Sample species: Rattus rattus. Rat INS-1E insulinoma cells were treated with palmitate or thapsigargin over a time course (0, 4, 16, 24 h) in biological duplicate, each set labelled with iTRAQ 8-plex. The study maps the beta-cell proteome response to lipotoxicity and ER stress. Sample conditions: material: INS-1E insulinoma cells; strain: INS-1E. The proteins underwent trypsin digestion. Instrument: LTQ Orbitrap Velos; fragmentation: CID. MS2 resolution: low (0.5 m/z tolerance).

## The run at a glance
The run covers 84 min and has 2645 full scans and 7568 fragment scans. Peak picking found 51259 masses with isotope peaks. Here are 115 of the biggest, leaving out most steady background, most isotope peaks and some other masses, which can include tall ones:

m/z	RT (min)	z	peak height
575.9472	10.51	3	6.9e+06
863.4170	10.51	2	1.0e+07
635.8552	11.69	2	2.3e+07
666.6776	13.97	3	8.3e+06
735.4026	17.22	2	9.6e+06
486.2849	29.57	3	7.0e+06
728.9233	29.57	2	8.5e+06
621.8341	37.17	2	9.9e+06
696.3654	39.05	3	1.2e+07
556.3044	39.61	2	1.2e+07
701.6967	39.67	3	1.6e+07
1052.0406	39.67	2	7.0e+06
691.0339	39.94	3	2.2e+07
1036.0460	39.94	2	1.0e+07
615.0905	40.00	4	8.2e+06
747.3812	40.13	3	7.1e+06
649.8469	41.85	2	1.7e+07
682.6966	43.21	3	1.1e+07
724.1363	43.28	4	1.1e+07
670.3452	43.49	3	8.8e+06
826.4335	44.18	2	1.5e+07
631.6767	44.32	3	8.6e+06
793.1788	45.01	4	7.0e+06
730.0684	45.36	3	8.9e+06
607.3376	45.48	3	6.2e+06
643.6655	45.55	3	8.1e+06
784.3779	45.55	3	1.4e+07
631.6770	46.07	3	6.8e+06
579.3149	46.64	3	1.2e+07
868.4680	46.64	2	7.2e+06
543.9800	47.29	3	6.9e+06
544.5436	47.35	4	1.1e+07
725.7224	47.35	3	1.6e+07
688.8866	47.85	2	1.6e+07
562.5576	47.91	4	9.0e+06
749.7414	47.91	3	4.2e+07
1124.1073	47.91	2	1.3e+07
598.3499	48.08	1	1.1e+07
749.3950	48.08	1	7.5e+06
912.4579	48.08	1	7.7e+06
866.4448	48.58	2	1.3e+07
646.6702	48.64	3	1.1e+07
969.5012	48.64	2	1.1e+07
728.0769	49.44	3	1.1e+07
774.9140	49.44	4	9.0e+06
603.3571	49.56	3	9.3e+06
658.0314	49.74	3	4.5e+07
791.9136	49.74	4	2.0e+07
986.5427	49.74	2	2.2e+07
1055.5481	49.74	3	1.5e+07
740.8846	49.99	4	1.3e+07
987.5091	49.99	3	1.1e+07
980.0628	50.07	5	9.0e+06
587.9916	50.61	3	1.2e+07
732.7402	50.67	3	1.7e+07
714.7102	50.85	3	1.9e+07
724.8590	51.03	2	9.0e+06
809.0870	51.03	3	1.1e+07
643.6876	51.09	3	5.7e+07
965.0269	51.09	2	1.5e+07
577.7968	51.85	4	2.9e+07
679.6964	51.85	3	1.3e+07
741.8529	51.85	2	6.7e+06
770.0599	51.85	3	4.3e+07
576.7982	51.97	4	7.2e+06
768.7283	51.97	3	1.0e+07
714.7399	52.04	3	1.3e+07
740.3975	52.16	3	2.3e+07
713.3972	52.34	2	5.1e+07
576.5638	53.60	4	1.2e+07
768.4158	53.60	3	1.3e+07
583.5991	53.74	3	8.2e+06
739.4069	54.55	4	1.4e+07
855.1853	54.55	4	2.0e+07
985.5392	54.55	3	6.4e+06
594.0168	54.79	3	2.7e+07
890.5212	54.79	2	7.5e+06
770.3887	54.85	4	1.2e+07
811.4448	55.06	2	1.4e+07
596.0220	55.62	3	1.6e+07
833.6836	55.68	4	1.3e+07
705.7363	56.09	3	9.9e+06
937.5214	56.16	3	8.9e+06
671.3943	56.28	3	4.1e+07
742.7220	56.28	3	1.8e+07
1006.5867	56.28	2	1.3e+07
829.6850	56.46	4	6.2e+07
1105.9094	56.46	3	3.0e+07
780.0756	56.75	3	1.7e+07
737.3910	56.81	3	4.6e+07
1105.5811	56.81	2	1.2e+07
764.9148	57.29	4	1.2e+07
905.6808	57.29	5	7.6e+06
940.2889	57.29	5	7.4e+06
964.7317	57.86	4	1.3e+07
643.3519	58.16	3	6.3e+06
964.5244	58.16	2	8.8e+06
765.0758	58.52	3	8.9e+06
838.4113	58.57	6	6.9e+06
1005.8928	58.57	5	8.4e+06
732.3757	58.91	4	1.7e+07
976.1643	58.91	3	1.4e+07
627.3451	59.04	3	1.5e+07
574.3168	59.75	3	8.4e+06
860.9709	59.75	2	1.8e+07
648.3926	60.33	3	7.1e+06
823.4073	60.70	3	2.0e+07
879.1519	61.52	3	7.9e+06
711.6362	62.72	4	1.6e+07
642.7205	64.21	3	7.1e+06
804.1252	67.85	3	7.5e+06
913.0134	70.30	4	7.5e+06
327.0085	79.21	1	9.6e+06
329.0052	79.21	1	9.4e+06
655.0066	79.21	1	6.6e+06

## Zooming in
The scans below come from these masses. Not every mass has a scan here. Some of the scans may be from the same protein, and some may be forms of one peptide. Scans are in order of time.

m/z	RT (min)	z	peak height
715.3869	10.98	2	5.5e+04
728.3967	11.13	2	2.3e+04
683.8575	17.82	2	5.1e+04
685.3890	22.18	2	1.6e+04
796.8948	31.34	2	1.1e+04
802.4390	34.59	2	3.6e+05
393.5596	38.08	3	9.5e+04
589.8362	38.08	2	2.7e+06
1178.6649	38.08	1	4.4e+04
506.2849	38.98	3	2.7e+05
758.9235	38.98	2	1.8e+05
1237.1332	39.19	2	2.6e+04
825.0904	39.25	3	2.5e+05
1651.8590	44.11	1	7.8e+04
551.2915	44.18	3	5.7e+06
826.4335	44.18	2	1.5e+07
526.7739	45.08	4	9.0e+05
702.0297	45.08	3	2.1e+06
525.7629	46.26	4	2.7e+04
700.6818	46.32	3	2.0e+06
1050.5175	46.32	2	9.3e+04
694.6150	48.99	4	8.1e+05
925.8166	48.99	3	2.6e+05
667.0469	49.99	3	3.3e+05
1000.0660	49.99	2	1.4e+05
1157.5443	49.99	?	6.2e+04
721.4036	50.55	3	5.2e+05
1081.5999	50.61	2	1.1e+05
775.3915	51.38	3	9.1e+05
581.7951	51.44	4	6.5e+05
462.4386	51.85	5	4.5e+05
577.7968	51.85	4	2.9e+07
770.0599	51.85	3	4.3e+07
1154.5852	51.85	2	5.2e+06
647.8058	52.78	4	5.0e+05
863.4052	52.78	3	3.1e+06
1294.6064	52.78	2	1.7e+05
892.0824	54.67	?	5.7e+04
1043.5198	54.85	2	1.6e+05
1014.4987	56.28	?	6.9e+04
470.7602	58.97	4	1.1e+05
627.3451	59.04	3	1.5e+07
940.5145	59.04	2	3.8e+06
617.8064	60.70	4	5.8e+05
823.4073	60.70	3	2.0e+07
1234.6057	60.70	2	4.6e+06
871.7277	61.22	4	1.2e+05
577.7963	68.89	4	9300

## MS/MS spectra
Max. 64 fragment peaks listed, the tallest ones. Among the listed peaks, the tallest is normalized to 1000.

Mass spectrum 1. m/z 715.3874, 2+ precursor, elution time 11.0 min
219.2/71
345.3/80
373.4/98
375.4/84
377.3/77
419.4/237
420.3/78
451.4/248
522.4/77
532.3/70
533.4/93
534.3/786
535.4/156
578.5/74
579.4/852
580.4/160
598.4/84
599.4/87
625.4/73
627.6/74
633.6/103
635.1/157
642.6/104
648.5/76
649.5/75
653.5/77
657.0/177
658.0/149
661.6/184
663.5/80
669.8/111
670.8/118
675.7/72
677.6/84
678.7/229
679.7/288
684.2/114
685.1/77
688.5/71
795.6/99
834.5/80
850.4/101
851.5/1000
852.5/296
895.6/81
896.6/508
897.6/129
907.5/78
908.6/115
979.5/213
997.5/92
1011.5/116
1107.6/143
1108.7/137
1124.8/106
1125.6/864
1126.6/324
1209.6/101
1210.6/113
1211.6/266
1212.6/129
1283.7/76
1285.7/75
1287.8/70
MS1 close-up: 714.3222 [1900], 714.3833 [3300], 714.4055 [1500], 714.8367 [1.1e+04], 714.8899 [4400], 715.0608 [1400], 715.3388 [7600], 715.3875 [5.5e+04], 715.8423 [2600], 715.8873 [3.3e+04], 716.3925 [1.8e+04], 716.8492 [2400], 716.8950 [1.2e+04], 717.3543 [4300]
Rank 1: (itraq8)-NDTTDGAK(itraq8)
Certainty: 99%
Next best: none in contention
From: Transcriptional regulator ATRX (Atrx, A0A8I6GFB1, Rattus norvegicus)
Peak labels:
- 851.5: b5
- 579.4: y3
- 534.3: b2
- 896.6: y6
- 852.5: b5 isotope
- 451.4: y1
- 419.4: b1
- 979.5: b7
- 580.4: y3 isotope
- 535.4: b2 isotope
- 897.6: y6 isotope
- 1011.5: y7
- 908.6: b6
- 795.6: y5
- 834.5: b5-NH3
- 420.3: b1 isotope
- 522.4: y2

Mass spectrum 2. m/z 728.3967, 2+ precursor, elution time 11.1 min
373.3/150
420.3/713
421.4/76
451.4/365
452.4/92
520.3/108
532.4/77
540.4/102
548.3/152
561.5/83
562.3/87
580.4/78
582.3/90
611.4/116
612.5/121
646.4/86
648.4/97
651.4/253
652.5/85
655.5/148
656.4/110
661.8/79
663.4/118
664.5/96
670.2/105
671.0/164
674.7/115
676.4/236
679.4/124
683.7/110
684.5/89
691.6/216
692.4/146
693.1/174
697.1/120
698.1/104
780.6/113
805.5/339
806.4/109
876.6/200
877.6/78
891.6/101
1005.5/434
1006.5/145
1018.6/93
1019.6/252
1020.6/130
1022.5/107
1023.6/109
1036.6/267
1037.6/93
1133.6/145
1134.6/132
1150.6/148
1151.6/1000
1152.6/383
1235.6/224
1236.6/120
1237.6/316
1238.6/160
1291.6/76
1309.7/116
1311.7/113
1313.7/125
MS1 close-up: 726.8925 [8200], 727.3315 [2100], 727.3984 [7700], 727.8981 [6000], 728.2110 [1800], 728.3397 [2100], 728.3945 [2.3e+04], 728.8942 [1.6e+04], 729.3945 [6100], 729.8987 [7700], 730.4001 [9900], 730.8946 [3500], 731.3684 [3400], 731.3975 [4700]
Rank 1: (itraq8)-DQQEAEK(itraq8)
Certainty: 99%
Next best: none in contention
From: Cytoplasmic dynein 1 heavy chain 1 (Dync1h1, P38650, Rattus norvegicus)
Peak labels:
- 420.3: b1
- 1005.5: b6
- 451.4: y1
- 805.5: b4
- 1036.6: y6
- 651.4: y3
- 1019.6: y6-NH3
- 676.4: b3
- 876.6: b5
- 548.3: b2
- 1006.5: b6 isotope
- 1020.6: y6-NH3 isotope
- 780.6: y4
- 806.4: b4 isotope
- 520.3: a2
- 648.4: a3
- 1037.6: y6 isotope
- 1018.6: y6-H2O
- 452.4: y1 isotope
- 652.5: y3 isotope
- 877.6: b5 isotope
- 580.4: y2
- 421.4: b1 isotope

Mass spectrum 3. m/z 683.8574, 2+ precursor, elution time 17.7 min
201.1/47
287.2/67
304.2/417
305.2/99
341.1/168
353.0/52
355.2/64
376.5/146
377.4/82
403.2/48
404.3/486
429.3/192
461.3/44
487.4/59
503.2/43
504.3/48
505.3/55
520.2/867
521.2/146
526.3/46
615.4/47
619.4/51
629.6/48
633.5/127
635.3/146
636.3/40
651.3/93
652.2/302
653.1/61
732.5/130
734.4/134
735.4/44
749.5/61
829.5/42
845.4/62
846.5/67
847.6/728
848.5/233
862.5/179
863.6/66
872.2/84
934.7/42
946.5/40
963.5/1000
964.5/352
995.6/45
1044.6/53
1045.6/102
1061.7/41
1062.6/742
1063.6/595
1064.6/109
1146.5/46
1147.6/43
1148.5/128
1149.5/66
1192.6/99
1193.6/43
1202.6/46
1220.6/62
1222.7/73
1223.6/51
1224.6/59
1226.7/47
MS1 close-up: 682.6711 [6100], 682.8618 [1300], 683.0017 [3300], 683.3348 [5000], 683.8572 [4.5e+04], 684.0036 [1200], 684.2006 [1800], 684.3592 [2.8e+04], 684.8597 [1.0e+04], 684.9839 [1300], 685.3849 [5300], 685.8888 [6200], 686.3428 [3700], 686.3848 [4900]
Rank 1: (itraq8)-VTQVDSEER
Certainty: 99%
Next best: none in contention
From: Nuclear envelope integral membrane protein 1 (Nemp1, M0R7R7, Rattus norvegicus)
Peak labels:
- 963.5: y8
- 520.2: y4
- 847.6: b5
- 404.3: b1
- 304.2: y2
- 964.5: y8 isotope
- 848.5: b5 isotope
- 862.5: y7
- 376.5: a1
- 521.2: y4 isotope
- 635.3: y5
- 734.4: y6
- 732.5: b4
- 633.5: b3
- 1045.6: b7-H2O
- 1192.6: b8
- 287.2: y2-NH3
- 863.6: y7 isotope
- 845.4: y7-NH3
- 487.4: b2-H2O
- 505.3: b2
- 615.4: b3-H2O
- 735.4: y6 isotope
- 1193.6: b8 isotope
- 503.2: y4-NH3
- 934.7: b6
- 829.5: b5-H2O
- 636.3: y5 isotope
- 946.5: y8-NH3

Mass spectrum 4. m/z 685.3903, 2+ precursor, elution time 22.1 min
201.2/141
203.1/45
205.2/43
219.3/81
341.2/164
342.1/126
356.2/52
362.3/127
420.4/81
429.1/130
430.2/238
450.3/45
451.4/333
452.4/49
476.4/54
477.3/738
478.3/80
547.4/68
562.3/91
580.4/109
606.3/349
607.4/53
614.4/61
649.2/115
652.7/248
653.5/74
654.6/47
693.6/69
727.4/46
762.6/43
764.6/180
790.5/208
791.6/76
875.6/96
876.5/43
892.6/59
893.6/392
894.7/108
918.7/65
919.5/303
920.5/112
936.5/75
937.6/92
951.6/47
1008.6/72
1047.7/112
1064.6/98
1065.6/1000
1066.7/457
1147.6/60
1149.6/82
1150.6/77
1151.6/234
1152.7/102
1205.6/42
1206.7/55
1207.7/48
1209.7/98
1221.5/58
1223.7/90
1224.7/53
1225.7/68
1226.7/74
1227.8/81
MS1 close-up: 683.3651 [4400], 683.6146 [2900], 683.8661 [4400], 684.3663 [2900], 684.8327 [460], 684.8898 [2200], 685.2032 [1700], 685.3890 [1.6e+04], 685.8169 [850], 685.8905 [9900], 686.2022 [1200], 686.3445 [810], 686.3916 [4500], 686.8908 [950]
Rank 1: (itraq8)-GDEAIEK(itraq8)
Certainty: 65%
Next best: (itraq8)-GDEALEK(itraq8), 35%
I/L variants: identical fragment masses.
From: Actin-related protein 3 (Actr3, Q4V7C7, Rattus norvegicus)
Peak labels for the first candidate:
- 477.3: b2
- 893.6: y5
- 606.3: b3
- 451.4: y1
- 919.5: b6
- 790.5: b5
- 764.6: y4
- 362.3: b1
- 920.5: b6 isotope
- 580.4: y2
- 894.7: y5 isotope
- 875.6: y5-H2O
- 562.3: y2-H2O
- 478.3: b2 isotope
- 791.6: b5 isotope
- 1008.6: y6
- 693.6: y3
- 607.4: b3 isotope
- 452.4: y1 isotope

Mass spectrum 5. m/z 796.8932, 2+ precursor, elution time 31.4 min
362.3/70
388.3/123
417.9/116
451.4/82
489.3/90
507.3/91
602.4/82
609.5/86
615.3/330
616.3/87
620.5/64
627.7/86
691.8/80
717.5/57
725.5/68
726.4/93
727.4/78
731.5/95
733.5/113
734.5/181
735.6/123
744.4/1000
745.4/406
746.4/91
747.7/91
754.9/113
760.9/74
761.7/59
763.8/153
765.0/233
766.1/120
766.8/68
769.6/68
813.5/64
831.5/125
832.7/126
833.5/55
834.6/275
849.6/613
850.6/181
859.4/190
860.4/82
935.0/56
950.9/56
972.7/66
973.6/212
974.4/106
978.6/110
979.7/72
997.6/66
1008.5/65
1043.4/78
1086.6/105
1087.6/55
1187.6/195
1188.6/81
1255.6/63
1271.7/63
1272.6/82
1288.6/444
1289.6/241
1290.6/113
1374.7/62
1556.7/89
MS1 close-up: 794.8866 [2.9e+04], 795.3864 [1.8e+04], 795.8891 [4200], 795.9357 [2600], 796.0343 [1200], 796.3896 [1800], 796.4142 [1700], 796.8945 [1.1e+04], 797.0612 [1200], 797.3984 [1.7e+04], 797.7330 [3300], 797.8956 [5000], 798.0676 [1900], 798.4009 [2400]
Rank 1: (itraq8)-TTINN(deam)EYNYR
Certainty: 99%
Next best: none in contention
From: Insulin-like growth factor 1 receptor (Igf1r, P24062, Rattus norvegicus)
Peak labels:
- 744.4: y5
- 849.6: b5
- 745.4: y5 isotope
- 615.3: y4
- 973.6: y7
- 1187.6: y9
- 859.4: y6
- 734.5: b4
- 850.6: b5 isotope
- 831.5: b5-H2O
- 978.6: b6
- 974.4: y7 isotope
- 1086.6: y8
- 726.4: y5-H2O
- 507.3: b2
- 489.3: b2-H2O
- 616.3: y4 isotope
- 602.4: b3-H2O
- 860.4: y6 isotope
- 1188.6: y9 isotope
- 979.7: b6 isotope
- 620.5: b3
- 1255.6: b8
- 717.5: b4-NH3
- 1087.6: y8 isotope

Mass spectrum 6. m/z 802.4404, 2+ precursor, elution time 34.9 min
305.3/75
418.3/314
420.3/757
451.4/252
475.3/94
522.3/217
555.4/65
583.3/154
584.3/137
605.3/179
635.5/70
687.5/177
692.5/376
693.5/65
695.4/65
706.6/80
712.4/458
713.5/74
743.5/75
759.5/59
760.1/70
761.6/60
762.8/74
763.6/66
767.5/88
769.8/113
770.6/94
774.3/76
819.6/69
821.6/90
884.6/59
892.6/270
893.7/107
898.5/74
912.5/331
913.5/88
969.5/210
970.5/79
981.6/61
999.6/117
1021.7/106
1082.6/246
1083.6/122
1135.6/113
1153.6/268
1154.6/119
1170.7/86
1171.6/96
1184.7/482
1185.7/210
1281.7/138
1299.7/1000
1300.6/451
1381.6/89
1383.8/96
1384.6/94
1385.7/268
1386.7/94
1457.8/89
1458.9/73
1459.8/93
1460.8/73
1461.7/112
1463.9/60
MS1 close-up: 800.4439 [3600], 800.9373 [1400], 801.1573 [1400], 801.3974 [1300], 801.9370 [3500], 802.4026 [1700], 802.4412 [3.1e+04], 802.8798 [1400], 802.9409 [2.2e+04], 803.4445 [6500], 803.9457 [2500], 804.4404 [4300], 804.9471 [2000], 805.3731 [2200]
Rank 1: (itraq8)-DYEAEGIAK(itraq8)
Certainty: 99%
Next best: none in contention
From: methylcrotonoyl-CoA carboxylase (Mccc2, A0A8I6G9M3, Rattus norvegicus)
Peak labels:
- 420.3: b1
- 1184.7: y8
- 712.4: b3
- 692.5: y4
- 912.5: b5
- 892.6: y6
- 1153.6: b8
- 451.4: y1
- 1082.6: b7
- 522.3: y2
- 969.5: b6
- 1185.7: y8 isotope
- 583.3: b2
- 1083.6: b7 isotope
- 1154.6: b8 isotope
- 1135.6: b8-H2O
- 893.7: y6 isotope
- 1021.7: y7
- 821.6: y5
- 913.5: b5 isotope
- 970.5: b6 isotope
- 713.5: b3 isotope
- 635.5: y3
- 555.4: a2
- 693.5: y4 isotope
- 695.4: b3-NH3

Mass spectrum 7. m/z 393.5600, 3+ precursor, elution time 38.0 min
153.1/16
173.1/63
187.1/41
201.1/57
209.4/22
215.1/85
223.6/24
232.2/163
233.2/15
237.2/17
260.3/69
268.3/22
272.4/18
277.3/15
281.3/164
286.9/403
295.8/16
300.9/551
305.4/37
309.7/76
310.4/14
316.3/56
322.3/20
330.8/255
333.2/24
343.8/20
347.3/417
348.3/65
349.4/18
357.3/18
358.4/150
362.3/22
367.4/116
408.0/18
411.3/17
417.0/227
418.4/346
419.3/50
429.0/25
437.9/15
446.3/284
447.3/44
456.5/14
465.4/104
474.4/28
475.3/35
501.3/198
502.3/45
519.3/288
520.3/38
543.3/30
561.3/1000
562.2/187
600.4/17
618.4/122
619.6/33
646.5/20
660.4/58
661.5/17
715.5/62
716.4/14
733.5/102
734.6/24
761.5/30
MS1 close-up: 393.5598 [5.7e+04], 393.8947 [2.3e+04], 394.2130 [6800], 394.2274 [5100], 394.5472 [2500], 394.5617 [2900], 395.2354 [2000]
Rank 1: (itraq8)-LTVDVDGR
Certainty: 99%
Next best: none in contention
From: tRNA (cytosine(34)-C(5))-methyltransferase (Nsun2, D4A3S8, Rattus norvegicus)
Peak labels:
- 561.3: y5
- 347.3: y3
- 418.4: b1
- 519.3: b2
- 446.3: y4
- 330.8: y6++
- 417.0: b5++
- 501.3: b2-H2O
- 562.2: y5 isotope
- 281.3: y5++
- 232.2: y2
- 358.4: b4-H2O++
- 618.4: b3
- 367.4: b4++
- 465.4: b6-H2O++
- 733.5: b4
- 715.5: b4-H2O
- 660.4: y6
- 419.3: b1 isotope
- 502.3: b2-H2O isotope
- 447.3: y4 isotope
- 520.3: b2 isotope
- 619.6: b3 isotope
- 543.3: y5-H2O
- 761.5: y7
- 474.4: b6++
- 734.6: b4 isotope
- 661.5: y6 isotope
- 716.4: b4-H2O isotope

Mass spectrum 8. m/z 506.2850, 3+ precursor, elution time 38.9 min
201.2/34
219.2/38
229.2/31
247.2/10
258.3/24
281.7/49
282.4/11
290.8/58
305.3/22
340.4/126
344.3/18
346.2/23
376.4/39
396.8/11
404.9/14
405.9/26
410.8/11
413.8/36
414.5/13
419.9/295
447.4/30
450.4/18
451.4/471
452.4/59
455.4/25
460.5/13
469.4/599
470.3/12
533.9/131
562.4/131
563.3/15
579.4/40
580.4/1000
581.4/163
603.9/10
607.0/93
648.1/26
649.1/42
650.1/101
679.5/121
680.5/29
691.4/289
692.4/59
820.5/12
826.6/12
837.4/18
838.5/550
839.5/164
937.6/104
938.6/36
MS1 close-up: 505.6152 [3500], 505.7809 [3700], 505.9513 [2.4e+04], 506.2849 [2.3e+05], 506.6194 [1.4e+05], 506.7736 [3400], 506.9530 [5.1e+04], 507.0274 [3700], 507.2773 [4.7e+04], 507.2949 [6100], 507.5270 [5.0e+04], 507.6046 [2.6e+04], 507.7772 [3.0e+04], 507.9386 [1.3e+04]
Rank 1: (itraq8)-AADEFVEK(itraq8)
Certainty: 99%
Next best: none in contention
From: Hydroxyacyl-coenzyme A dehydrogenase, mitochondrial (Hadh, Q9WVK7, Rattus norvegicus)
Peak labels:
- 580.4: y2
- 469.4: b6++
- 838.5: b5
- 451.4: y1
- 419.9: b5++
- 691.4: b4
- 839.5: b5 isotope
- 581.4: y2 isotope
- 562.4: b3 or y2-H2O
- 533.9: b7++
- 340.4: y3++
- 679.5: y3
- 937.6: b6
- 452.4: y1 isotope
- 692.4: b4 isotope
- 290.8: y2++
- 376.4: b1
- 413.8: y4++
- 447.4: b2
- 680.5: y3 isotope
- 346.2: b4++

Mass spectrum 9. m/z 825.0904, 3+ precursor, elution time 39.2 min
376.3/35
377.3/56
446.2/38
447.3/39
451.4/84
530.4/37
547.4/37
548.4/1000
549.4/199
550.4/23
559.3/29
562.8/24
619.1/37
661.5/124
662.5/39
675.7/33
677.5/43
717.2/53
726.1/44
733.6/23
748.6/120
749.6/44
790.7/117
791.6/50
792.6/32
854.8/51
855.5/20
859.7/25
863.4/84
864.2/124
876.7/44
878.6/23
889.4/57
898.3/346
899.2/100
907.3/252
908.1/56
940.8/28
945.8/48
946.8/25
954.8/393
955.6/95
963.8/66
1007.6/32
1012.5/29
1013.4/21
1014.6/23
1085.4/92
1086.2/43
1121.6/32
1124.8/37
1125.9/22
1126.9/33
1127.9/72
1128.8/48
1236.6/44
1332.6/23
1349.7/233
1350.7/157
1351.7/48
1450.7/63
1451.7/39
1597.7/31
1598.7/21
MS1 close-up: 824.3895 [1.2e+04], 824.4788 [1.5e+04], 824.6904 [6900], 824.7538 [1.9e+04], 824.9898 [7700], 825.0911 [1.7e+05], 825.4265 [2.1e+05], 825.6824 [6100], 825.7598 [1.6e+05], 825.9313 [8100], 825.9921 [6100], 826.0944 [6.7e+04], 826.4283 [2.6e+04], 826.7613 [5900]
Rank 1: (itraq8)-AATENSENDITM(ox)QSLPK(itraq8)
Certainty: 99%
Next best: none in contention
From: Transcriptional regulator ATRX (Atrx, A0A8I6GFB1, Rattus norvegicus)
Peak labels:
- 548.4: y2 or b3
- 954.8: b15-H2O++ or y14-H2O++
- 898.3: b14-H2O++
- 907.3: b14++
- 1349.7: b10
- 1350.7: b10 isotope
- 661.5: y3
- 748.6: y4
- 790.7: b12-H2O++
- 863.4: b13++
- 451.4: y1
- 1450.7: b11
- 749.6: y4 isotope
- 876.7: y5
- 1236.6: b9
- 677.5: b4
- 662.5: y3 isotope
- 1451.7: b11 isotope
- 447.3: b2
- 1124.8: y7
- 376.3: b1
- 1007.6: b7
- 1121.6: b8
- 1597.7: b12
- 859.7: y5-NH3
- 878.6: b6
- 1125.9: y7 isotope
- 1598.7: b12 isotope

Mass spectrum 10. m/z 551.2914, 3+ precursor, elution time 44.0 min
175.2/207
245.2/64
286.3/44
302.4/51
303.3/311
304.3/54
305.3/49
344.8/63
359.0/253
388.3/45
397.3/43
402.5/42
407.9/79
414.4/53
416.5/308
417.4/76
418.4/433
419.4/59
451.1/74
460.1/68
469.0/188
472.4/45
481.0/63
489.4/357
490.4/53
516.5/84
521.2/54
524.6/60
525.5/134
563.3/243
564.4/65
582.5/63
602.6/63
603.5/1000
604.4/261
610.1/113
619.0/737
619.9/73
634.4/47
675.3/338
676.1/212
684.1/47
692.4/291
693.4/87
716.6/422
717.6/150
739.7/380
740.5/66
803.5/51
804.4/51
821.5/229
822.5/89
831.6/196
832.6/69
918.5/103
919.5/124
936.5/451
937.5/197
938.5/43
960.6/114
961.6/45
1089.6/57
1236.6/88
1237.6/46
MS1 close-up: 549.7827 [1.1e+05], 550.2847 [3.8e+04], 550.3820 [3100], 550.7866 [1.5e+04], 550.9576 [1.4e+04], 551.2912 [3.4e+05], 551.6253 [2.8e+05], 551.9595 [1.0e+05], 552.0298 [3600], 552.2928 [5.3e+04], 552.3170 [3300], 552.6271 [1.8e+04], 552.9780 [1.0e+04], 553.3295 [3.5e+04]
Rank 1: (itraq8)-LANIDEEM(ox)LQR
Certainty: 99%
Next best: none in contention
From: Arginine--tRNA ligase, cytoplasmic (Rars1, P40329, Rattus norvegicus)
Peak labels:
- 603.5: b3
- 619.0: b8++
- 936.5: y7
- 418.4: b1
- 716.6: b4
- 739.7: b10++
- 489.4: b2
- 675.3: b9++
- 303.3: y2
- 416.5: y3 or b5++
- 692.4: y5
- 604.4: b3 isotope
- 359.0: b4++
- 563.3: y4
- 821.5: y6
- 175.2: y1
- 937.5: y7 isotope
- 831.6: b5
- 469.0: y7++
- 717.6: b4 isotope
- 525.5: y8++
- 919.5: y7-NH3
- 960.6: b6
- 610.1: b8-H2O++
- 918.5: y7-H2O
- 822.5: y6 isotope
- 1236.6: b8
- 693.4: y5 isotope
- 516.5: y8-H2O++
- 832.6: b5 isotope
- 564.4: y4 isotope
- 582.5: y9++
- 481.0: b6++
- 419.4: b1 isotope
- 1089.6: b7
- 490.4: b2 isotope
- 803.5: y6-H2O
- 1237.6: b8 isotope
- 961.6: b6 isotope
- 286.3: y2-NH3

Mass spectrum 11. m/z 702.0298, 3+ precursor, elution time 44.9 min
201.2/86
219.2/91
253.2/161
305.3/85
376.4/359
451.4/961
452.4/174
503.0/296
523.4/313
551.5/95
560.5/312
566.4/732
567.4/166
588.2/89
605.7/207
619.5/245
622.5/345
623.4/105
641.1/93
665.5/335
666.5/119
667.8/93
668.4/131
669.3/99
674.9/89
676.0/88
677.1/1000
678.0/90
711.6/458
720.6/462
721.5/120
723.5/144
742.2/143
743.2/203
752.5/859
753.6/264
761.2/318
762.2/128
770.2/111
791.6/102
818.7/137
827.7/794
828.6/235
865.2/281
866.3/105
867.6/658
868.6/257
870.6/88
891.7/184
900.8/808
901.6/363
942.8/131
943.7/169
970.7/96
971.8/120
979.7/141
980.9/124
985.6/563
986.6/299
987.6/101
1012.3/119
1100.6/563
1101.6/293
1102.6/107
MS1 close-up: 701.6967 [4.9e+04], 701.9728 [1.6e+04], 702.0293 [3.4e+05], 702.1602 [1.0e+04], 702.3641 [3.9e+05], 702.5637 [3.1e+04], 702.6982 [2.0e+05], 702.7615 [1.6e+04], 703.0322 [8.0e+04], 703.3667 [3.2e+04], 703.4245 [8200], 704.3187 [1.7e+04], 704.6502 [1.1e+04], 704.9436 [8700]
Rank 1: (itraq8)-AFVTFDDHDSVDK(itraq8)
Certainty: 99%
Next best: none in contention
From: Heterogeneous nuclear ribonucleoprotein A1 (Hnrnpa1, P04256, Rattus norvegicus)
Peak labels:
- 677.1: b9++
- 451.4: y1
- 752.5: y4
- 827.7: b12++
- 566.4: y2
- 867.6: y5
- 985.6: b6
- 1100.6: b7
- 720.6: b10++
- 711.6: b10-H2O++
- 376.4: b1
- 622.5: b3
- 665.5: y3
- 523.4: b2
- 560.5: y7++
- 986.6: b6 isotope
- 503.0: y6++
- 1101.6: b7 isotope
- 865.2: y12++
- 753.6: y4 isotope
- 868.6: y5 isotope
- 619.5: b8++
- 452.4: y1 isotope
- 567.4: y2 isotope
- 723.5: b4
- 742.2: y10++
- 818.7: b12-H2O++
- 666.5: y3 isotope
- 770.2: b11++
- 623.4: b3 isotope
- 791.6: y11++
- 870.6: b5

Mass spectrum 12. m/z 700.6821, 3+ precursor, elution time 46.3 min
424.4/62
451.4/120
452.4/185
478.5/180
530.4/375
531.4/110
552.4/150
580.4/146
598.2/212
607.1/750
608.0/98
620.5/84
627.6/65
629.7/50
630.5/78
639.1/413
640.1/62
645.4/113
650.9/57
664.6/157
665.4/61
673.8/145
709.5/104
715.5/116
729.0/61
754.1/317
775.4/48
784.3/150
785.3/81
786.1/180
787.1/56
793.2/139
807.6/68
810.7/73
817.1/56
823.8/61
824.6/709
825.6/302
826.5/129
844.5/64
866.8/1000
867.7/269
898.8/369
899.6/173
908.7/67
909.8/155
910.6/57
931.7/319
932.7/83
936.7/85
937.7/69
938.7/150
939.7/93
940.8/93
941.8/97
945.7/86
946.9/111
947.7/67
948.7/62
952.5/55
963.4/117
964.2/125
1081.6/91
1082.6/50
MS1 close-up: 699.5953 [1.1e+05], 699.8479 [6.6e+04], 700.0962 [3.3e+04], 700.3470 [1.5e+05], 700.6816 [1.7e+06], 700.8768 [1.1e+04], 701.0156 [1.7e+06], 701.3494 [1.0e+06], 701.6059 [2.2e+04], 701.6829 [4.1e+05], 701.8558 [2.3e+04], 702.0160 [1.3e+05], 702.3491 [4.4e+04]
Rank 1: (itraq8)-FQEDQEM(ox)ARDLIER
Certainty: 99%
Next best: none in contention
From: Similar to FKSG26 protein (Predicted), isoform CRA_b (RGD1309054_predicted, A6IZY0, Rattus norvegicus)
Peak labels:
- 824.6: b4
- 639.1: y10++
- 530.4: y4
- 898.8: b12++
- 825.6: b4 isotope
- 452.4: b1
- 786.1: b10++
- 552.4: a2
- 580.4: b2
- 963.4: b13++
- 645.4: y5
- 531.4: y4 isotope
- 709.5: b3
- 1081.6: b6
- 424.4: a1
- 952.5: b5
- 1082.6: b6 isotope

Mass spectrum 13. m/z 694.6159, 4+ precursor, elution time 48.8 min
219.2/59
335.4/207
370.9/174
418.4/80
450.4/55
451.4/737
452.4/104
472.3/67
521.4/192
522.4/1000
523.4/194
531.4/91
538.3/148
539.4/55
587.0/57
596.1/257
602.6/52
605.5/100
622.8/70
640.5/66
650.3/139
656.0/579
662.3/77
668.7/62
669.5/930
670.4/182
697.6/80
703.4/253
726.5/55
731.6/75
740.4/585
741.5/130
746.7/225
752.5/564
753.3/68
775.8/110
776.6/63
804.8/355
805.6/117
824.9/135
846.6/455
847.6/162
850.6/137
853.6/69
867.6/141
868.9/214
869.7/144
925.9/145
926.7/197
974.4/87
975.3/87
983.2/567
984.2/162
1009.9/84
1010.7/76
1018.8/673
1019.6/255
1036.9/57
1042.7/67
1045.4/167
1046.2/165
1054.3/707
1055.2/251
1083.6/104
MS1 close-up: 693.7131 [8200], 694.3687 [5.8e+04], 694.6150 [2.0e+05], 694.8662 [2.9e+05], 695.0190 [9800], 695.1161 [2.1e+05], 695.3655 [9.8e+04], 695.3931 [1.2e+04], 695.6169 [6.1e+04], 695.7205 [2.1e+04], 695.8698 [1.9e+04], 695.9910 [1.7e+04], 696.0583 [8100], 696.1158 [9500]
Rank 1: (itraq8)-LLAEDPVLDHAEENNAAM(ox)AK(itraq8)
Certainty: 99%
Next best: none in contention
From: Uracil phosphoribosyltransferase homolog (Uprt, A0A8I6G3Q5, Rattus norvegicus)
Peak labels:
- 522.4: y2
- 669.5: y3
- 451.4: y1
- 1054.3: b17++
- 1018.8: b16++
- 740.4: y4
- 983.2: b15++
- 846.6: b5
- 804.8: b12++
- 868.9: b13++
- 335.4: y3++
- 523.4: y2 isotope
- 670.4: y3 isotope
- 370.9: y4++
- 847.6: b5 isotope
- 925.9: b14++
- 867.6: y13++
- 741.5: y4 isotope
- 452.4: y1 isotope
- 531.4: b2
- 418.4: b1
- 731.6: b4
- 472.3: b6++
- 1042.7: b7
- 602.6: b3

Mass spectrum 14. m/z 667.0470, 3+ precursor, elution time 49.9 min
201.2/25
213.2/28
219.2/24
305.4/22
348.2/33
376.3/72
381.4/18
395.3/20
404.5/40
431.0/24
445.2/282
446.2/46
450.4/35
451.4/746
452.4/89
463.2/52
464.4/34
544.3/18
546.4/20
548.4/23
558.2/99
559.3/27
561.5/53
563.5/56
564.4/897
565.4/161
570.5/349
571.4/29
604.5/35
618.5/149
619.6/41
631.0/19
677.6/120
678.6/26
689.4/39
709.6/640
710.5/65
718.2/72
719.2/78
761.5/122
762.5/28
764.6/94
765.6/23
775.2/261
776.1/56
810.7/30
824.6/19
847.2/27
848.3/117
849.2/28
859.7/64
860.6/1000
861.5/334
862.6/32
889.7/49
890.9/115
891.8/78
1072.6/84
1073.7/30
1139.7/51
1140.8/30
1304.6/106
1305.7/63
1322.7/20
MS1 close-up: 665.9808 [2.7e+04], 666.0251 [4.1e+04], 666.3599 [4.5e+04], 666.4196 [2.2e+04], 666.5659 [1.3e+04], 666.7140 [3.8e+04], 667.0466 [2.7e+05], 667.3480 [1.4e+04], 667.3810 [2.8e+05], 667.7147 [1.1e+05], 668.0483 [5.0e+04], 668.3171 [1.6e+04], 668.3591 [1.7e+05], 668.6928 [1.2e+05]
Rank 1: (itraq8)-VGNADVPDYSLLK(itraq8)
Certainty: 99%
Next best: none in contention
From: Host cell factor 2 (Hcfc2, Q5RKG2, Rattus norvegicus)
Peak labels:
- 860.6: b6
- 564.4: y2
- 451.4: y1
- 709.6: b11-H2O++
- 570.5: y7++
- 861.5: b6 isotope
- 775.2: b12++
- 565.4: y2 isotope
- 618.5: b9++ or a4
- 761.5: b5
- 677.6: y3
- 1304.6: b10-H2O
- 764.6: y4
- 452.4: y1 isotope
- 1072.6: b8
- 376.3: a1
- 561.5: y7-H2O++
- 1139.7: y7
- 404.5: b1
- 1073.7: b8 isotope
- 1140.8: y7 isotope
- 762.5: b5 isotope
- 678.6: y3 isotope
- 431.0: b6++
- 765.6: y4 isotope
- 1322.7: b10
- 546.4: y2-H2O

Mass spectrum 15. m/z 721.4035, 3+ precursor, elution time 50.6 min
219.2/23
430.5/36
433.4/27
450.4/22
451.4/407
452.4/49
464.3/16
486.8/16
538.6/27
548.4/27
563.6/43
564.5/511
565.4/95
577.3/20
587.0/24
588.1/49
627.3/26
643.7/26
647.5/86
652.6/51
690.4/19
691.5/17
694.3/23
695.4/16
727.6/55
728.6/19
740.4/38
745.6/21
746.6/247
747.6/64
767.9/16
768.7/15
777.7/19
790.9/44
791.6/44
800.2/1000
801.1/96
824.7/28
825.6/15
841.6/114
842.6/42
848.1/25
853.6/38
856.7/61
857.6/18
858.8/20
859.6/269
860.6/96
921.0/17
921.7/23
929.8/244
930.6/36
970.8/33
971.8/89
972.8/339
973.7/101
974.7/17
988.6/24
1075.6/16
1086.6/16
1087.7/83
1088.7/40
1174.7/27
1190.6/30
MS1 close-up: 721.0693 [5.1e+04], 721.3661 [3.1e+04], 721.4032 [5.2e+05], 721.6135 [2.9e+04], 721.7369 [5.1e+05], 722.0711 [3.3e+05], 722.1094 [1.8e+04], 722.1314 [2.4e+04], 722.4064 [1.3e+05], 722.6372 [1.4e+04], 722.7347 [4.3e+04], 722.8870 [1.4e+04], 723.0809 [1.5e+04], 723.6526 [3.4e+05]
Rank 1: (itraq8)-QDVVILDSM(ox)NYIK(itraq8)
Certainty: 99%
Next best: none in contention
From: Protein KTI12 homolog (Kti12, Q5I0L7, Rattus norvegicus)
Peak labels:
- 800.2: b11++
- 564.5: y2
- 451.4: y1
- 972.8: b6
- 859.6: b5
- 746.6: b4
- 841.6: y4
- 973.7: b6 isotope
- 860.6: b5 isotope
- 565.4: y2 isotope
- 647.5: b3
- 1087.7: b7
- 747.6: b4 isotope
- 727.6: y3
- 588.1: b8++
- 452.4: y1 isotope
- 1088.7: b7 isotope
- 1190.6: y7
- 1174.7: b8
- 548.4: b2
- 538.6: y6++
- 587.0: y7-H2O++
- 988.6: y5
- 728.6: y3 isotope
- 1075.6: y6

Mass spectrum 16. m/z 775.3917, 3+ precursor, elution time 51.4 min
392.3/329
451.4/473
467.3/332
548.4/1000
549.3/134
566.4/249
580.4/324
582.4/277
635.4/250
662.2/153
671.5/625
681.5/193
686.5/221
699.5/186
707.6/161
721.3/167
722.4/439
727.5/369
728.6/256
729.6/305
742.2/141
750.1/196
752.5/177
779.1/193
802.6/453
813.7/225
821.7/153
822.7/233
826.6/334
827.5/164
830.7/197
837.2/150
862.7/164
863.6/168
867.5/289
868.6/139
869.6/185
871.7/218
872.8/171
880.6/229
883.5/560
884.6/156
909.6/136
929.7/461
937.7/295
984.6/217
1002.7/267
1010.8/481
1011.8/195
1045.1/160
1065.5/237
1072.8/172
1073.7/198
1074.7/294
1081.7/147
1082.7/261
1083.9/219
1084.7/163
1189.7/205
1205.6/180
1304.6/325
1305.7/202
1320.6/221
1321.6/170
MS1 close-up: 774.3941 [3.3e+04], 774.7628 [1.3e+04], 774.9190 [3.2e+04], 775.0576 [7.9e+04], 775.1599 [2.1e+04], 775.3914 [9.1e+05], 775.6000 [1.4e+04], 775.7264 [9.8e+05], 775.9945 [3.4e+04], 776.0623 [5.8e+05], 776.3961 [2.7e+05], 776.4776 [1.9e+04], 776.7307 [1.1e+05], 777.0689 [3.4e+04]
Rank 1: none found

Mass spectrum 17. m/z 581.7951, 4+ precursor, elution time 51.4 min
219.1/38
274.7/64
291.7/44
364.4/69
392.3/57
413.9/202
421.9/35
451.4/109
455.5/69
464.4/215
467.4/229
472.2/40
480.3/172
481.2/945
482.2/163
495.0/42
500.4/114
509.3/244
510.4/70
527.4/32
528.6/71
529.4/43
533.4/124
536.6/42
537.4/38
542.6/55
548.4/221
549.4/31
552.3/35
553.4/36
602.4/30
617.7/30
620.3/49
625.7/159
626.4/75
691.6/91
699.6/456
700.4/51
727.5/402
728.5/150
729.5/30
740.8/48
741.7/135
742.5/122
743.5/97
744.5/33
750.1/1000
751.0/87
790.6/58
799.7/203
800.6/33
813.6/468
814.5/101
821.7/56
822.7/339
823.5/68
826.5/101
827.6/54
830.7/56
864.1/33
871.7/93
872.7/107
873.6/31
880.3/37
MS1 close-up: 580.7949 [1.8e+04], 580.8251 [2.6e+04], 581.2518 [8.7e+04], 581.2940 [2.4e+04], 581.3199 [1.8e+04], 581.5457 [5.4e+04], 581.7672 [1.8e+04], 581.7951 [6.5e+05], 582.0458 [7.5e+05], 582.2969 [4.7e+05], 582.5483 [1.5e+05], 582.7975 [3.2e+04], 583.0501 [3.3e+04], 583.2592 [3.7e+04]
Rank 1: (itraq8)-GFAFVTFDDH(ox)DSVDK(itraq8)
Certainty: 70%
Next best: none in contention
From: Heterogeneous nuclear ribonucleoprotein A1 (Hnrnpa1, P04256, Rattus norvegicus), if the peptide is right
Peak labels:
- 750.1: y10++
- 481.2: a2
- 699.6: y9++
- 727.5: b4
- 509.3: b2
- 548.4: y2-H2O
- 799.7: y11++
- 413.9: b5++
- 625.7: y8++
- 728.5: b4 isotope
- 533.4: y11+++
- 500.4: y10+++
- 451.4: y1
- 826.5: b5
- 510.4: b2 isotope
- 827.6: b5 isotope
- 552.3: a3

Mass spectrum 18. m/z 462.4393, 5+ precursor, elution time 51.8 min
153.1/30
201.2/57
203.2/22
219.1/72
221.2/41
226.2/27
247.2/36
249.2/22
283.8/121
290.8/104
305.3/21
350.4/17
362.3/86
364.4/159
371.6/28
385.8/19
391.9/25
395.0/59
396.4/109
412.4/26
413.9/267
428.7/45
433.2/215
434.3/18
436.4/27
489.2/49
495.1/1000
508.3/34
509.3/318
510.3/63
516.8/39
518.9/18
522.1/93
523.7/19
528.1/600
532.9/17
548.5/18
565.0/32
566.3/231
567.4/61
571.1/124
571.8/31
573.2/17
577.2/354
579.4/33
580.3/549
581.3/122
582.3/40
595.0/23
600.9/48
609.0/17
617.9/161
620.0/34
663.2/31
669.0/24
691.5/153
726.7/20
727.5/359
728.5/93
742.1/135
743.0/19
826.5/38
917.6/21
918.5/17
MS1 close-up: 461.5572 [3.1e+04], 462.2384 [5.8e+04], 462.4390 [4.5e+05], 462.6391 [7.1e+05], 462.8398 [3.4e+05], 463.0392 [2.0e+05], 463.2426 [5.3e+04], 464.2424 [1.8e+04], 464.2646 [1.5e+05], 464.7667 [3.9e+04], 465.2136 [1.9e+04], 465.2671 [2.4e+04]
Compared with scan 11, this peptide measures about 204.09 Da heavier. The peaks in common include scan 11's y2 and y10++. Shifted by that mass: that scan's b1 to 580.3 (b3 here), b2 to 727.5 (b4 here), b3 to 826.5 (b5 here).
Rank 1: (itraq8)-GFAFVTFDDHDSVDK(itraq8)
Certainty: 99%
Next best: none in contention
From: Heterogeneous nuclear ribonucleoprotein A1 (Hnrnpa1, P04256, Rattus norvegicus)
Peak labels:
- 495.1: y10+++
- 528.1: y11+++
- 580.3: b3
- 727.5: b4
- 577.2: y12+++
- 509.3: b2
- 413.9: b5++
- 566.3: y2
- 433.2: y1-H2O
- 617.9: y8++
- 364.4: b4++
- 691.5: y9++
- 742.1: y10++
- 581.3: b3 isotope
- 283.8: y2++
- 290.8: b3++
- 728.5: b4 isotope
- 362.3: b1
- 510.3: b2 isotope
- 567.4: y2 isotope
- 826.5: b5
- 226.2: y1++
- 434.3: y1-H2O isotope

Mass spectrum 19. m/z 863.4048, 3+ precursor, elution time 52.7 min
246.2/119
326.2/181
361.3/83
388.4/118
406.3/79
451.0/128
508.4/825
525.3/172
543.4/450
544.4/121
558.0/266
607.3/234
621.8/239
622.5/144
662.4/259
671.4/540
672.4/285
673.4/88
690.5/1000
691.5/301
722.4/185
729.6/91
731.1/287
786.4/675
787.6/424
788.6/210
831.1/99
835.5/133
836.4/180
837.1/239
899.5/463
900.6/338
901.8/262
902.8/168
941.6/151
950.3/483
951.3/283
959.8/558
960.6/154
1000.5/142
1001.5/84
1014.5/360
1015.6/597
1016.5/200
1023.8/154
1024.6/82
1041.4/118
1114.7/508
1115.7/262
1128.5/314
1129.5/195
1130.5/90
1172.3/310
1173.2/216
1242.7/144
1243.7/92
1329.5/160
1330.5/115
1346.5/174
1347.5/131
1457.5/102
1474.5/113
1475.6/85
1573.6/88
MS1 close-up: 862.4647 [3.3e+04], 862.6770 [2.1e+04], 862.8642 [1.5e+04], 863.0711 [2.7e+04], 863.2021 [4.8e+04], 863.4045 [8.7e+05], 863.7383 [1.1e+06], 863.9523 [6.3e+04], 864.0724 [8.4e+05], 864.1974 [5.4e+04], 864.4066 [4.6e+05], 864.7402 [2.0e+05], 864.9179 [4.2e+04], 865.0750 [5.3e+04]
Rank 1: (itraq8)-THFPLDVQW(diox)NDLDYM(ox)DAR
Certainty: 90%
Next best: none in contention
From: Lysosomal alpha-glucosidase (Gaa, Q6P7A9, Rattus norvegicus)
Peak labels:
- 690.5: b3
- 508.4: y4
- 786.4: y6
- 1015.6: b6
- 959.8: b13++
- 671.4: y5
- 1114.7: b7 or b15++
- 950.3: y15++
- 899.5: y7
- 543.4: b2
- 1014.5: y8
- 1128.5: y9
- 1172.3: b16++
- 691.5: b3 isotope
- 731.1: b9++
- 672.4: y5 isotope
- 558.0: b7++
- 662.4: a3
- 1016.5: b6 isotope
- 1129.5: y9 isotope
- 1346.5: y10
- 525.3: b2-H2O
- 1023.8: y16++
- 1242.7: b8
- 1347.5: y10 isotope
- 451.0: b5++
- 544.4: b2 isotope
- 246.2: y2
- 1041.4: b14++
- 1474.5: y11
- 1243.7: b8 isotope
- 1573.6: y12
- 1475.6: y11 isotope
- 361.3: y3
- 406.3: b1

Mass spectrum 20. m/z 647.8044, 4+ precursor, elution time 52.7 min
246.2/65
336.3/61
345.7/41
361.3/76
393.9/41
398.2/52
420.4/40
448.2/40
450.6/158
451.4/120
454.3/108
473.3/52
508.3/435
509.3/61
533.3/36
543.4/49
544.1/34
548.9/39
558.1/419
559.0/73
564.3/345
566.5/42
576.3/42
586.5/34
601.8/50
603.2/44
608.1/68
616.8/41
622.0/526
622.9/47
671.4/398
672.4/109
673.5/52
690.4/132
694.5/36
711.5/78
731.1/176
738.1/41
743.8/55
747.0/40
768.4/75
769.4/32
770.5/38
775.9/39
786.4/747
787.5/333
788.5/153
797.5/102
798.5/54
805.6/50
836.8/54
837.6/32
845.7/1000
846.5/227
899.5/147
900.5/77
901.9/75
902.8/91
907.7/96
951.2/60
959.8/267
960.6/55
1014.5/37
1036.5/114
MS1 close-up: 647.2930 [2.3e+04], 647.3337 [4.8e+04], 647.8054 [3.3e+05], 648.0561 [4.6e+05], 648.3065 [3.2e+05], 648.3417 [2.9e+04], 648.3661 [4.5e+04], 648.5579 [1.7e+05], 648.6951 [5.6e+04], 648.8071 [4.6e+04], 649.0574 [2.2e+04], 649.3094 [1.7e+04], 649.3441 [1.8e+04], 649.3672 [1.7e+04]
The same neutral mass as scan 19, at another charge and at about the same time. Recurring here: scan 19's b13++, y2, y3, y4, y5, y6, y7 and y8.
Rank 1: (itraq8)-THFPLDVQW(diox)NDLDYM(ox)DAR
Certainty: 90%
Next best: none in contention
From: Lysosomal alpha-glucosidase (Gaa, Q6P7A9, Rattus norvegicus)
Peak labels:
- 845.7: b11++
- 786.4: y6
- 622.0: b8++
- 508.3: y4
- 558.1: b7++
- 671.4: y5
- 959.8: b13++
- 731.1: b9++
- 450.6: y7++ or b5++
- 899.5: y7
- 690.4: b3
- 672.4: y5 isotope
- 361.3: y3
- 768.4: y6-H2O
- 246.2: y2
- 509.3: y4 isotope
- 543.4: b2
- 738.1: y11++
- 1014.5: y8
- 769.4: y6-H2O isotope

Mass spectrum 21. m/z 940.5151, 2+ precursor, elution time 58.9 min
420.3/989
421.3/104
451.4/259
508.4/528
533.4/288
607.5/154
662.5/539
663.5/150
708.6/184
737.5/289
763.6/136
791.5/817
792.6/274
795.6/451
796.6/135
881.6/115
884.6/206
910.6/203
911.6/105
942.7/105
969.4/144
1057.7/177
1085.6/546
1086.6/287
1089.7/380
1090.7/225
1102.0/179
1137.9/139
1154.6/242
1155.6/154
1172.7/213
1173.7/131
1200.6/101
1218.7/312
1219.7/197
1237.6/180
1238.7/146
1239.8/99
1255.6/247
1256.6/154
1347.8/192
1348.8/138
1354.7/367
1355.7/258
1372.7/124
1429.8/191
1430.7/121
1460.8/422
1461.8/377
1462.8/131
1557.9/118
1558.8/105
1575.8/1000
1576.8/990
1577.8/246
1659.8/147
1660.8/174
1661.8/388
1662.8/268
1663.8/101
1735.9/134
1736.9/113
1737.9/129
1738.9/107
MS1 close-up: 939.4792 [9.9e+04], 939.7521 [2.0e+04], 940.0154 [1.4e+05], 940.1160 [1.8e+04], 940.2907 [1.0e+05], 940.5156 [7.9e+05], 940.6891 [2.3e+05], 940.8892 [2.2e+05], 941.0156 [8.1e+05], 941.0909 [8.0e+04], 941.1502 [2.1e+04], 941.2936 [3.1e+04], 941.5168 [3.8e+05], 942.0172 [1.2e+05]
Rank 1: (itraq8)-DLEEFFSTVGK(itraq8)
Certainty: 99%
Next best: none in contention
From: RNA-binding protein 39 (Rbm39, Q5BJP4, Rattus norvegicus)
Peak labels:
- 420.3: b1
- 791.5: b4
- 1085.6: b6
- 662.5: b3
- 508.4: y2
- 795.6: y5
- 1460.8: y10
- 1089.7: y7
- 1461.8: y10 isotope
- 1354.7: b9-H2O
- 1218.7: y8
- 533.4: b2
- 1086.6: b6 isotope
- 792.6: b4 isotope
- 451.4: y1
- 1355.7: b9-H2O isotope
- 1255.6: b8-H2O
- 1154.6: b7-H2O
- 1090.7: y7 isotope
- 1172.7: b7
- 1219.7: y8 isotope
- 1347.8: y9
- 1429.8: b10
- 708.6: y4
- 1057.7: a6
- 1256.6: b8-H2O isotope
- 1155.6: b7-H2O isotope
- 607.5: y3
- 663.5: b3 isotope
- 1348.8: y9 isotope
- 763.6: a4
- 796.6: y5 isotope
- 1173.7: b7 isotope
- 1372.7: b9
- 1430.7: b10 isotope
- 942.7: y6
- 421.3: b1 isotope

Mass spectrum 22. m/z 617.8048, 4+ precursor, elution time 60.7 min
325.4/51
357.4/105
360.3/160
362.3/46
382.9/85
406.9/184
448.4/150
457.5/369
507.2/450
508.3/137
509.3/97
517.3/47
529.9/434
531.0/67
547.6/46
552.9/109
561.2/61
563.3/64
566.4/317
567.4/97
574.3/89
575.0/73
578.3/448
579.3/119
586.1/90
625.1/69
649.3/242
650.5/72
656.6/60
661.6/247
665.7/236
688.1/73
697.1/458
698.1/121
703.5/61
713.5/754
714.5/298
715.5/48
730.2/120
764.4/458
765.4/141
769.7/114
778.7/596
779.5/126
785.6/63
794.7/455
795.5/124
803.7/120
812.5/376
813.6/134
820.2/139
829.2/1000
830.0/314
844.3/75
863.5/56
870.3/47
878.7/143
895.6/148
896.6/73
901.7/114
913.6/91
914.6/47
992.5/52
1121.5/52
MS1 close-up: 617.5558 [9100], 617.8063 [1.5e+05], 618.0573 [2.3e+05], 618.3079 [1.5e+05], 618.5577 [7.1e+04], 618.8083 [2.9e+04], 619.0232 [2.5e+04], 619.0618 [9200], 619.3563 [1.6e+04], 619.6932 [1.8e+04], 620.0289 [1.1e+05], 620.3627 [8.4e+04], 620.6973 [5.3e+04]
Rank 1: (itraq8)-GFGFVTYATVEEVDAAM(ox)NAR
Certainty: 99%
Next best: none in contention
From: Heterogeneous nuclear ribonucleoprotein A1 (Hnrnpa1, P04256, Rattus norvegicus)
Peak labels:
- 829.2: y15++
- 713.5: b4
- 778.7: y14++
- 764.4: y7
- 697.1: y13++
- 794.7: b12-H2O++
- 507.2: y4
- 578.3: y5
- 812.5: b5
- 457.5: b6++
- 566.4: b3
- 714.5: b4 isotope
- 661.6: y12++
- 649.3: y6
- 360.3: y3
- 895.6: b6-H2O
- 878.7: y16++
- 765.4: y7 isotope
- 508.3: y4 isotope
- 813.6: b5 isotope
- 730.2: b11-H2O++
- 803.7: b12++
- 579.3: y5 isotope
- 901.7: b14-H2O++
- 357.4: b4++
- 567.4: b3 isotope
- 913.6: b6
- 382.9: y7++
- 896.6: b6-H2O isotope
- 650.5: y6 isotope
- 863.5: y8
- 992.5: y9
- 1121.5: y10
- 325.4: y6++
- 914.6: b6 isotope
- 362.3: b1

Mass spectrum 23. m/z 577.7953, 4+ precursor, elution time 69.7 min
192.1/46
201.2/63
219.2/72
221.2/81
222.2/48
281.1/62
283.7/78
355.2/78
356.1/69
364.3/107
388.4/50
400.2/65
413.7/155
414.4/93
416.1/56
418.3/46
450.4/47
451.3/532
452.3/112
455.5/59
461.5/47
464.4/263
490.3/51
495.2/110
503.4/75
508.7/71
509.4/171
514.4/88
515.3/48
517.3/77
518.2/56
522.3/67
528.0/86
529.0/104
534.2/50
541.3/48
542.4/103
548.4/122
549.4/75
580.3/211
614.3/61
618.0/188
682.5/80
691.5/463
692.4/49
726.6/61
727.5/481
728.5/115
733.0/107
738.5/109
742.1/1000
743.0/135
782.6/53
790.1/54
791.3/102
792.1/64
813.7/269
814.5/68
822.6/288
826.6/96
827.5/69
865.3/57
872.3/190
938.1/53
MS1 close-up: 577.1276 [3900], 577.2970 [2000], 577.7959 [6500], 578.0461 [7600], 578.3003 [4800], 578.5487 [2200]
Same neutral mass as scan 18, in a different charge state, but 18 min later. Shared peaks include scan 18's b4, b4++, b5, y8++, y9++, y10++, y10+++ and y11+++.
Rank 1: (itraq8)-GFAFVTFDDHDSVDK(itraq8)
Certainty: 99%
Next best: none in contention
From: Heterogeneous nuclear ribonucleoprotein A1 (Hnrnpa1, P04256, Rattus norvegicus)
Peak labels:
- 742.1: y10++
- 451.3: y1
- 727.5: b4
- 691.5: y9++
- 822.6: b12++
- 813.7: b12-H2O++
- 464.4: b6++
- 580.3: b3
- 872.3: b13++
- 618.0: y8++
- 509.4: b2
- 548.4: y2-H2O
- 728.5: b4 isotope
- 452.3: y1 isotope
- 495.2: y10+++
- 733.0: y10-H2O++
- 364.3: b4++
- 529.0: b7-H2O++
- 791.3: y11++
- 826.6: b5
- 528.0: y11+++
- 682.5: y9-H2O++

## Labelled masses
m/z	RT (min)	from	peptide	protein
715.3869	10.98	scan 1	(itraq8)-NDTTDGAK(itraq8)	Atrx
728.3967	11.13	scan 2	(itraq8)-DQQEAEK(itraq8)	Dync1h1
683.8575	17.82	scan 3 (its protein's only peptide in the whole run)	(itraq8)-VTQVDSEER	Nemp1 (rests on one peptide)
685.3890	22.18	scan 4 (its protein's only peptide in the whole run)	(itraq8)-GDEAIEK(itraq8) (I or L uncertain)	Actr3 (rests on one peptide)
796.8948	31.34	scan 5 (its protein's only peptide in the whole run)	(itraq8)-TTINN(deam)EYNYR	Igf1r (rests on one peptide)
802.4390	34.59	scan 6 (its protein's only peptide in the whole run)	(itraq8)-DYEAEGIAK(itraq8)	Mccc2 (rests on one peptide)
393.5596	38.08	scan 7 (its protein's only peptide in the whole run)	(itraq8)-LTVDVDGR	Nsun2 (rests on one peptide)
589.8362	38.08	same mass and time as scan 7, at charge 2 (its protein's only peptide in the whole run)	(itraq8)-LTVDVDGR	Nsun2 (rests on one peptide)
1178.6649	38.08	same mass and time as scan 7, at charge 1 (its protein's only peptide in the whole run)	(itraq8)-LTVDVDGR	Nsun2 (rests on one peptide)
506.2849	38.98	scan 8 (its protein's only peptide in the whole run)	(itraq8)-AADEFVEK(itraq8)	Hadh (rests on one peptide)
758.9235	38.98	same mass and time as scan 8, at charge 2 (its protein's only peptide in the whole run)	(itraq8)-AADEFVEK(itraq8)	Hadh (rests on one peptide)
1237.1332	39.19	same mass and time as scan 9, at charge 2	(itraq8)-AATENSENDITM(ox)QSLPK(itraq8)	Atrx
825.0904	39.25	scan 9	(itraq8)-AATENSENDITM(ox)QSLPK(itraq8)	Atrx
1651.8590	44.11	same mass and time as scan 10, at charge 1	(itraq8)-LANIDEEM(ox)LQR	Rars1
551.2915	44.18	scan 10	(itraq8)-LANIDEEM(ox)LQR	Rars1
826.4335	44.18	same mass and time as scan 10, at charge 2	(itraq8)-LANIDEEM(ox)LQR	Rars1
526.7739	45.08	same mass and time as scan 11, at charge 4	(itraq8)-AFVTFDDHDSVDK(itraq8)	Hnrnpa1
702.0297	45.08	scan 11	(itraq8)-AFVTFDDHDSVDK(itraq8)	Hnrnpa1
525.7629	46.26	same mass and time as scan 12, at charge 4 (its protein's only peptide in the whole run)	(itraq8)-FQEDQEM(ox)ARDLIER	Similar to FKSG26 protein (Predicted), isoform CRA_b (A6IZY0) (rests on one peptide)
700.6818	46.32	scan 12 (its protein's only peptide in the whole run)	(itraq8)-FQEDQEM(ox)ARDLIER	Similar to FKSG26 protein (Predicted), isoform CRA_b (A6IZY0) (rests on one peptide)
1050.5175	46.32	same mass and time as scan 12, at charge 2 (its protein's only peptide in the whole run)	(itraq8)-FQEDQEM(ox)ARDLIER	Similar to FKSG26 protein (Predicted), isoform CRA_b (A6IZY0) (rests on one peptide)
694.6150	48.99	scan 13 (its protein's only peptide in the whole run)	(itraq8)-LLAEDPVLDHAEENNAAM(ox)AK(itraq8)	Uprt (rests on one peptide)
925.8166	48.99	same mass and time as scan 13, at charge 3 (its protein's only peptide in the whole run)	(itraq8)-LLAEDPVLDHAEENNAAM(ox)AK(itraq8)	Uprt (rests on one peptide)
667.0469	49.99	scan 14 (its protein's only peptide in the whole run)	(itraq8)-VGNADVPDYSLLK(itraq8)	Hcfc2 (rests on one peptide)
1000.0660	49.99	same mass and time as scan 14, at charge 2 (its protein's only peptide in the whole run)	(itraq8)-VGNADVPDYSLLK(itraq8)	Hcfc2 (rests on one peptide)
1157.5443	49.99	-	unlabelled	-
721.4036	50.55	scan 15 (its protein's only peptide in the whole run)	(itraq8)-QDVVILDSM(ox)NYIK(itraq8)	Kti12 (rests on one peptide)
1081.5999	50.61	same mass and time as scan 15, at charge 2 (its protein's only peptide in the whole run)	(itraq8)-QDVVILDSM(ox)NYIK(itraq8)	Kti12 (rests on one peptide)
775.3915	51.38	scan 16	unlabelled	-
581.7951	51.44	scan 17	(itraq8)-GFAFVTFDDH(ox)DSVDK(itraq8) (uncertain)	Hnrnpa1, if the peptide is right
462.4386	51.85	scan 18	(itraq8)-GFAFVTFDDHDSVDK(itraq8)	Hnrnpa1
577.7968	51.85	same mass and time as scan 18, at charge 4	(itraq8)-GFAFVTFDDHDSVDK(itraq8)	Hnrnpa1
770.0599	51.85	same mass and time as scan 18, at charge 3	(itraq8)-GFAFVTFDDHDSVDK(itraq8)	Hnrnpa1
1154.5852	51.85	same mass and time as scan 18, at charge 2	(itraq8)-GFAFVTFDDHDSVDK(itraq8)	Hnrnpa1
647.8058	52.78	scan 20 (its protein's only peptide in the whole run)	(itraq8)-THFPLDVQW(diox)NDLDYM(ox)DAR	Gaa (rests on one peptide)
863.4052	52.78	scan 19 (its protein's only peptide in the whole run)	(itraq8)-THFPLDVQW(diox)NDLDYM(ox)DAR	Gaa (rests on one peptide)
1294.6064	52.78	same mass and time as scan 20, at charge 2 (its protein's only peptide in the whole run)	(itraq8)-THFPLDVQW(diox)NDLDYM(ox)DAR	Gaa (rests on one peptide)
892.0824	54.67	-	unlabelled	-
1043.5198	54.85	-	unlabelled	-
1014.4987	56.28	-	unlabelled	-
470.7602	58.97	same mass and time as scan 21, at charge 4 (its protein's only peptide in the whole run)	(itraq8)-DLEEFFSTVGK(itraq8)	Rbm39 (rests on one peptide)
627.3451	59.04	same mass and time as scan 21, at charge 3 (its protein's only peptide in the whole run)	(itraq8)-DLEEFFSTVGK(itraq8)	Rbm39 (rests on one peptide)
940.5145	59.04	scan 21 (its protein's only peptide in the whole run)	(itraq8)-DLEEFFSTVGK(itraq8)	Rbm39 (rests on one peptide)
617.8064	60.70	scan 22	(itraq8)-GFGFVTYATVEEVDAAM(ox)NAR	Hnrnpa1
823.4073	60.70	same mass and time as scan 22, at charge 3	(itraq8)-GFGFVTYATVEEVDAAM(ox)NAR	Hnrnpa1
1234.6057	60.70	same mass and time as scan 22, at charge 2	(itraq8)-GFGFVTYATVEEVDAAM(ox)NAR	Hnrnpa1
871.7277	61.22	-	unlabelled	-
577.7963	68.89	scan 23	(itraq8)-GFAFVTFDDHDSVDK(itraq8)	Hnrnpa1

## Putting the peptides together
- Scans 1 and 9: 2 peptides of Transcriptional regulator ATRX (Atrx, A0A8I6GFB1, Rattus norvegicus). These scans cover residues 106-122 and 1021-1028 of its 2471 residues.
- Scans 11, 18, 22 and 23: 3 peptides of Heterogeneous nuclear ribonucleoprotein A1 (Hnrnpa1, P04256, Rattus norvegicus). These scans cover residues 56-75 and 147-161 of its 320 residues. Scan 17 may belong here too.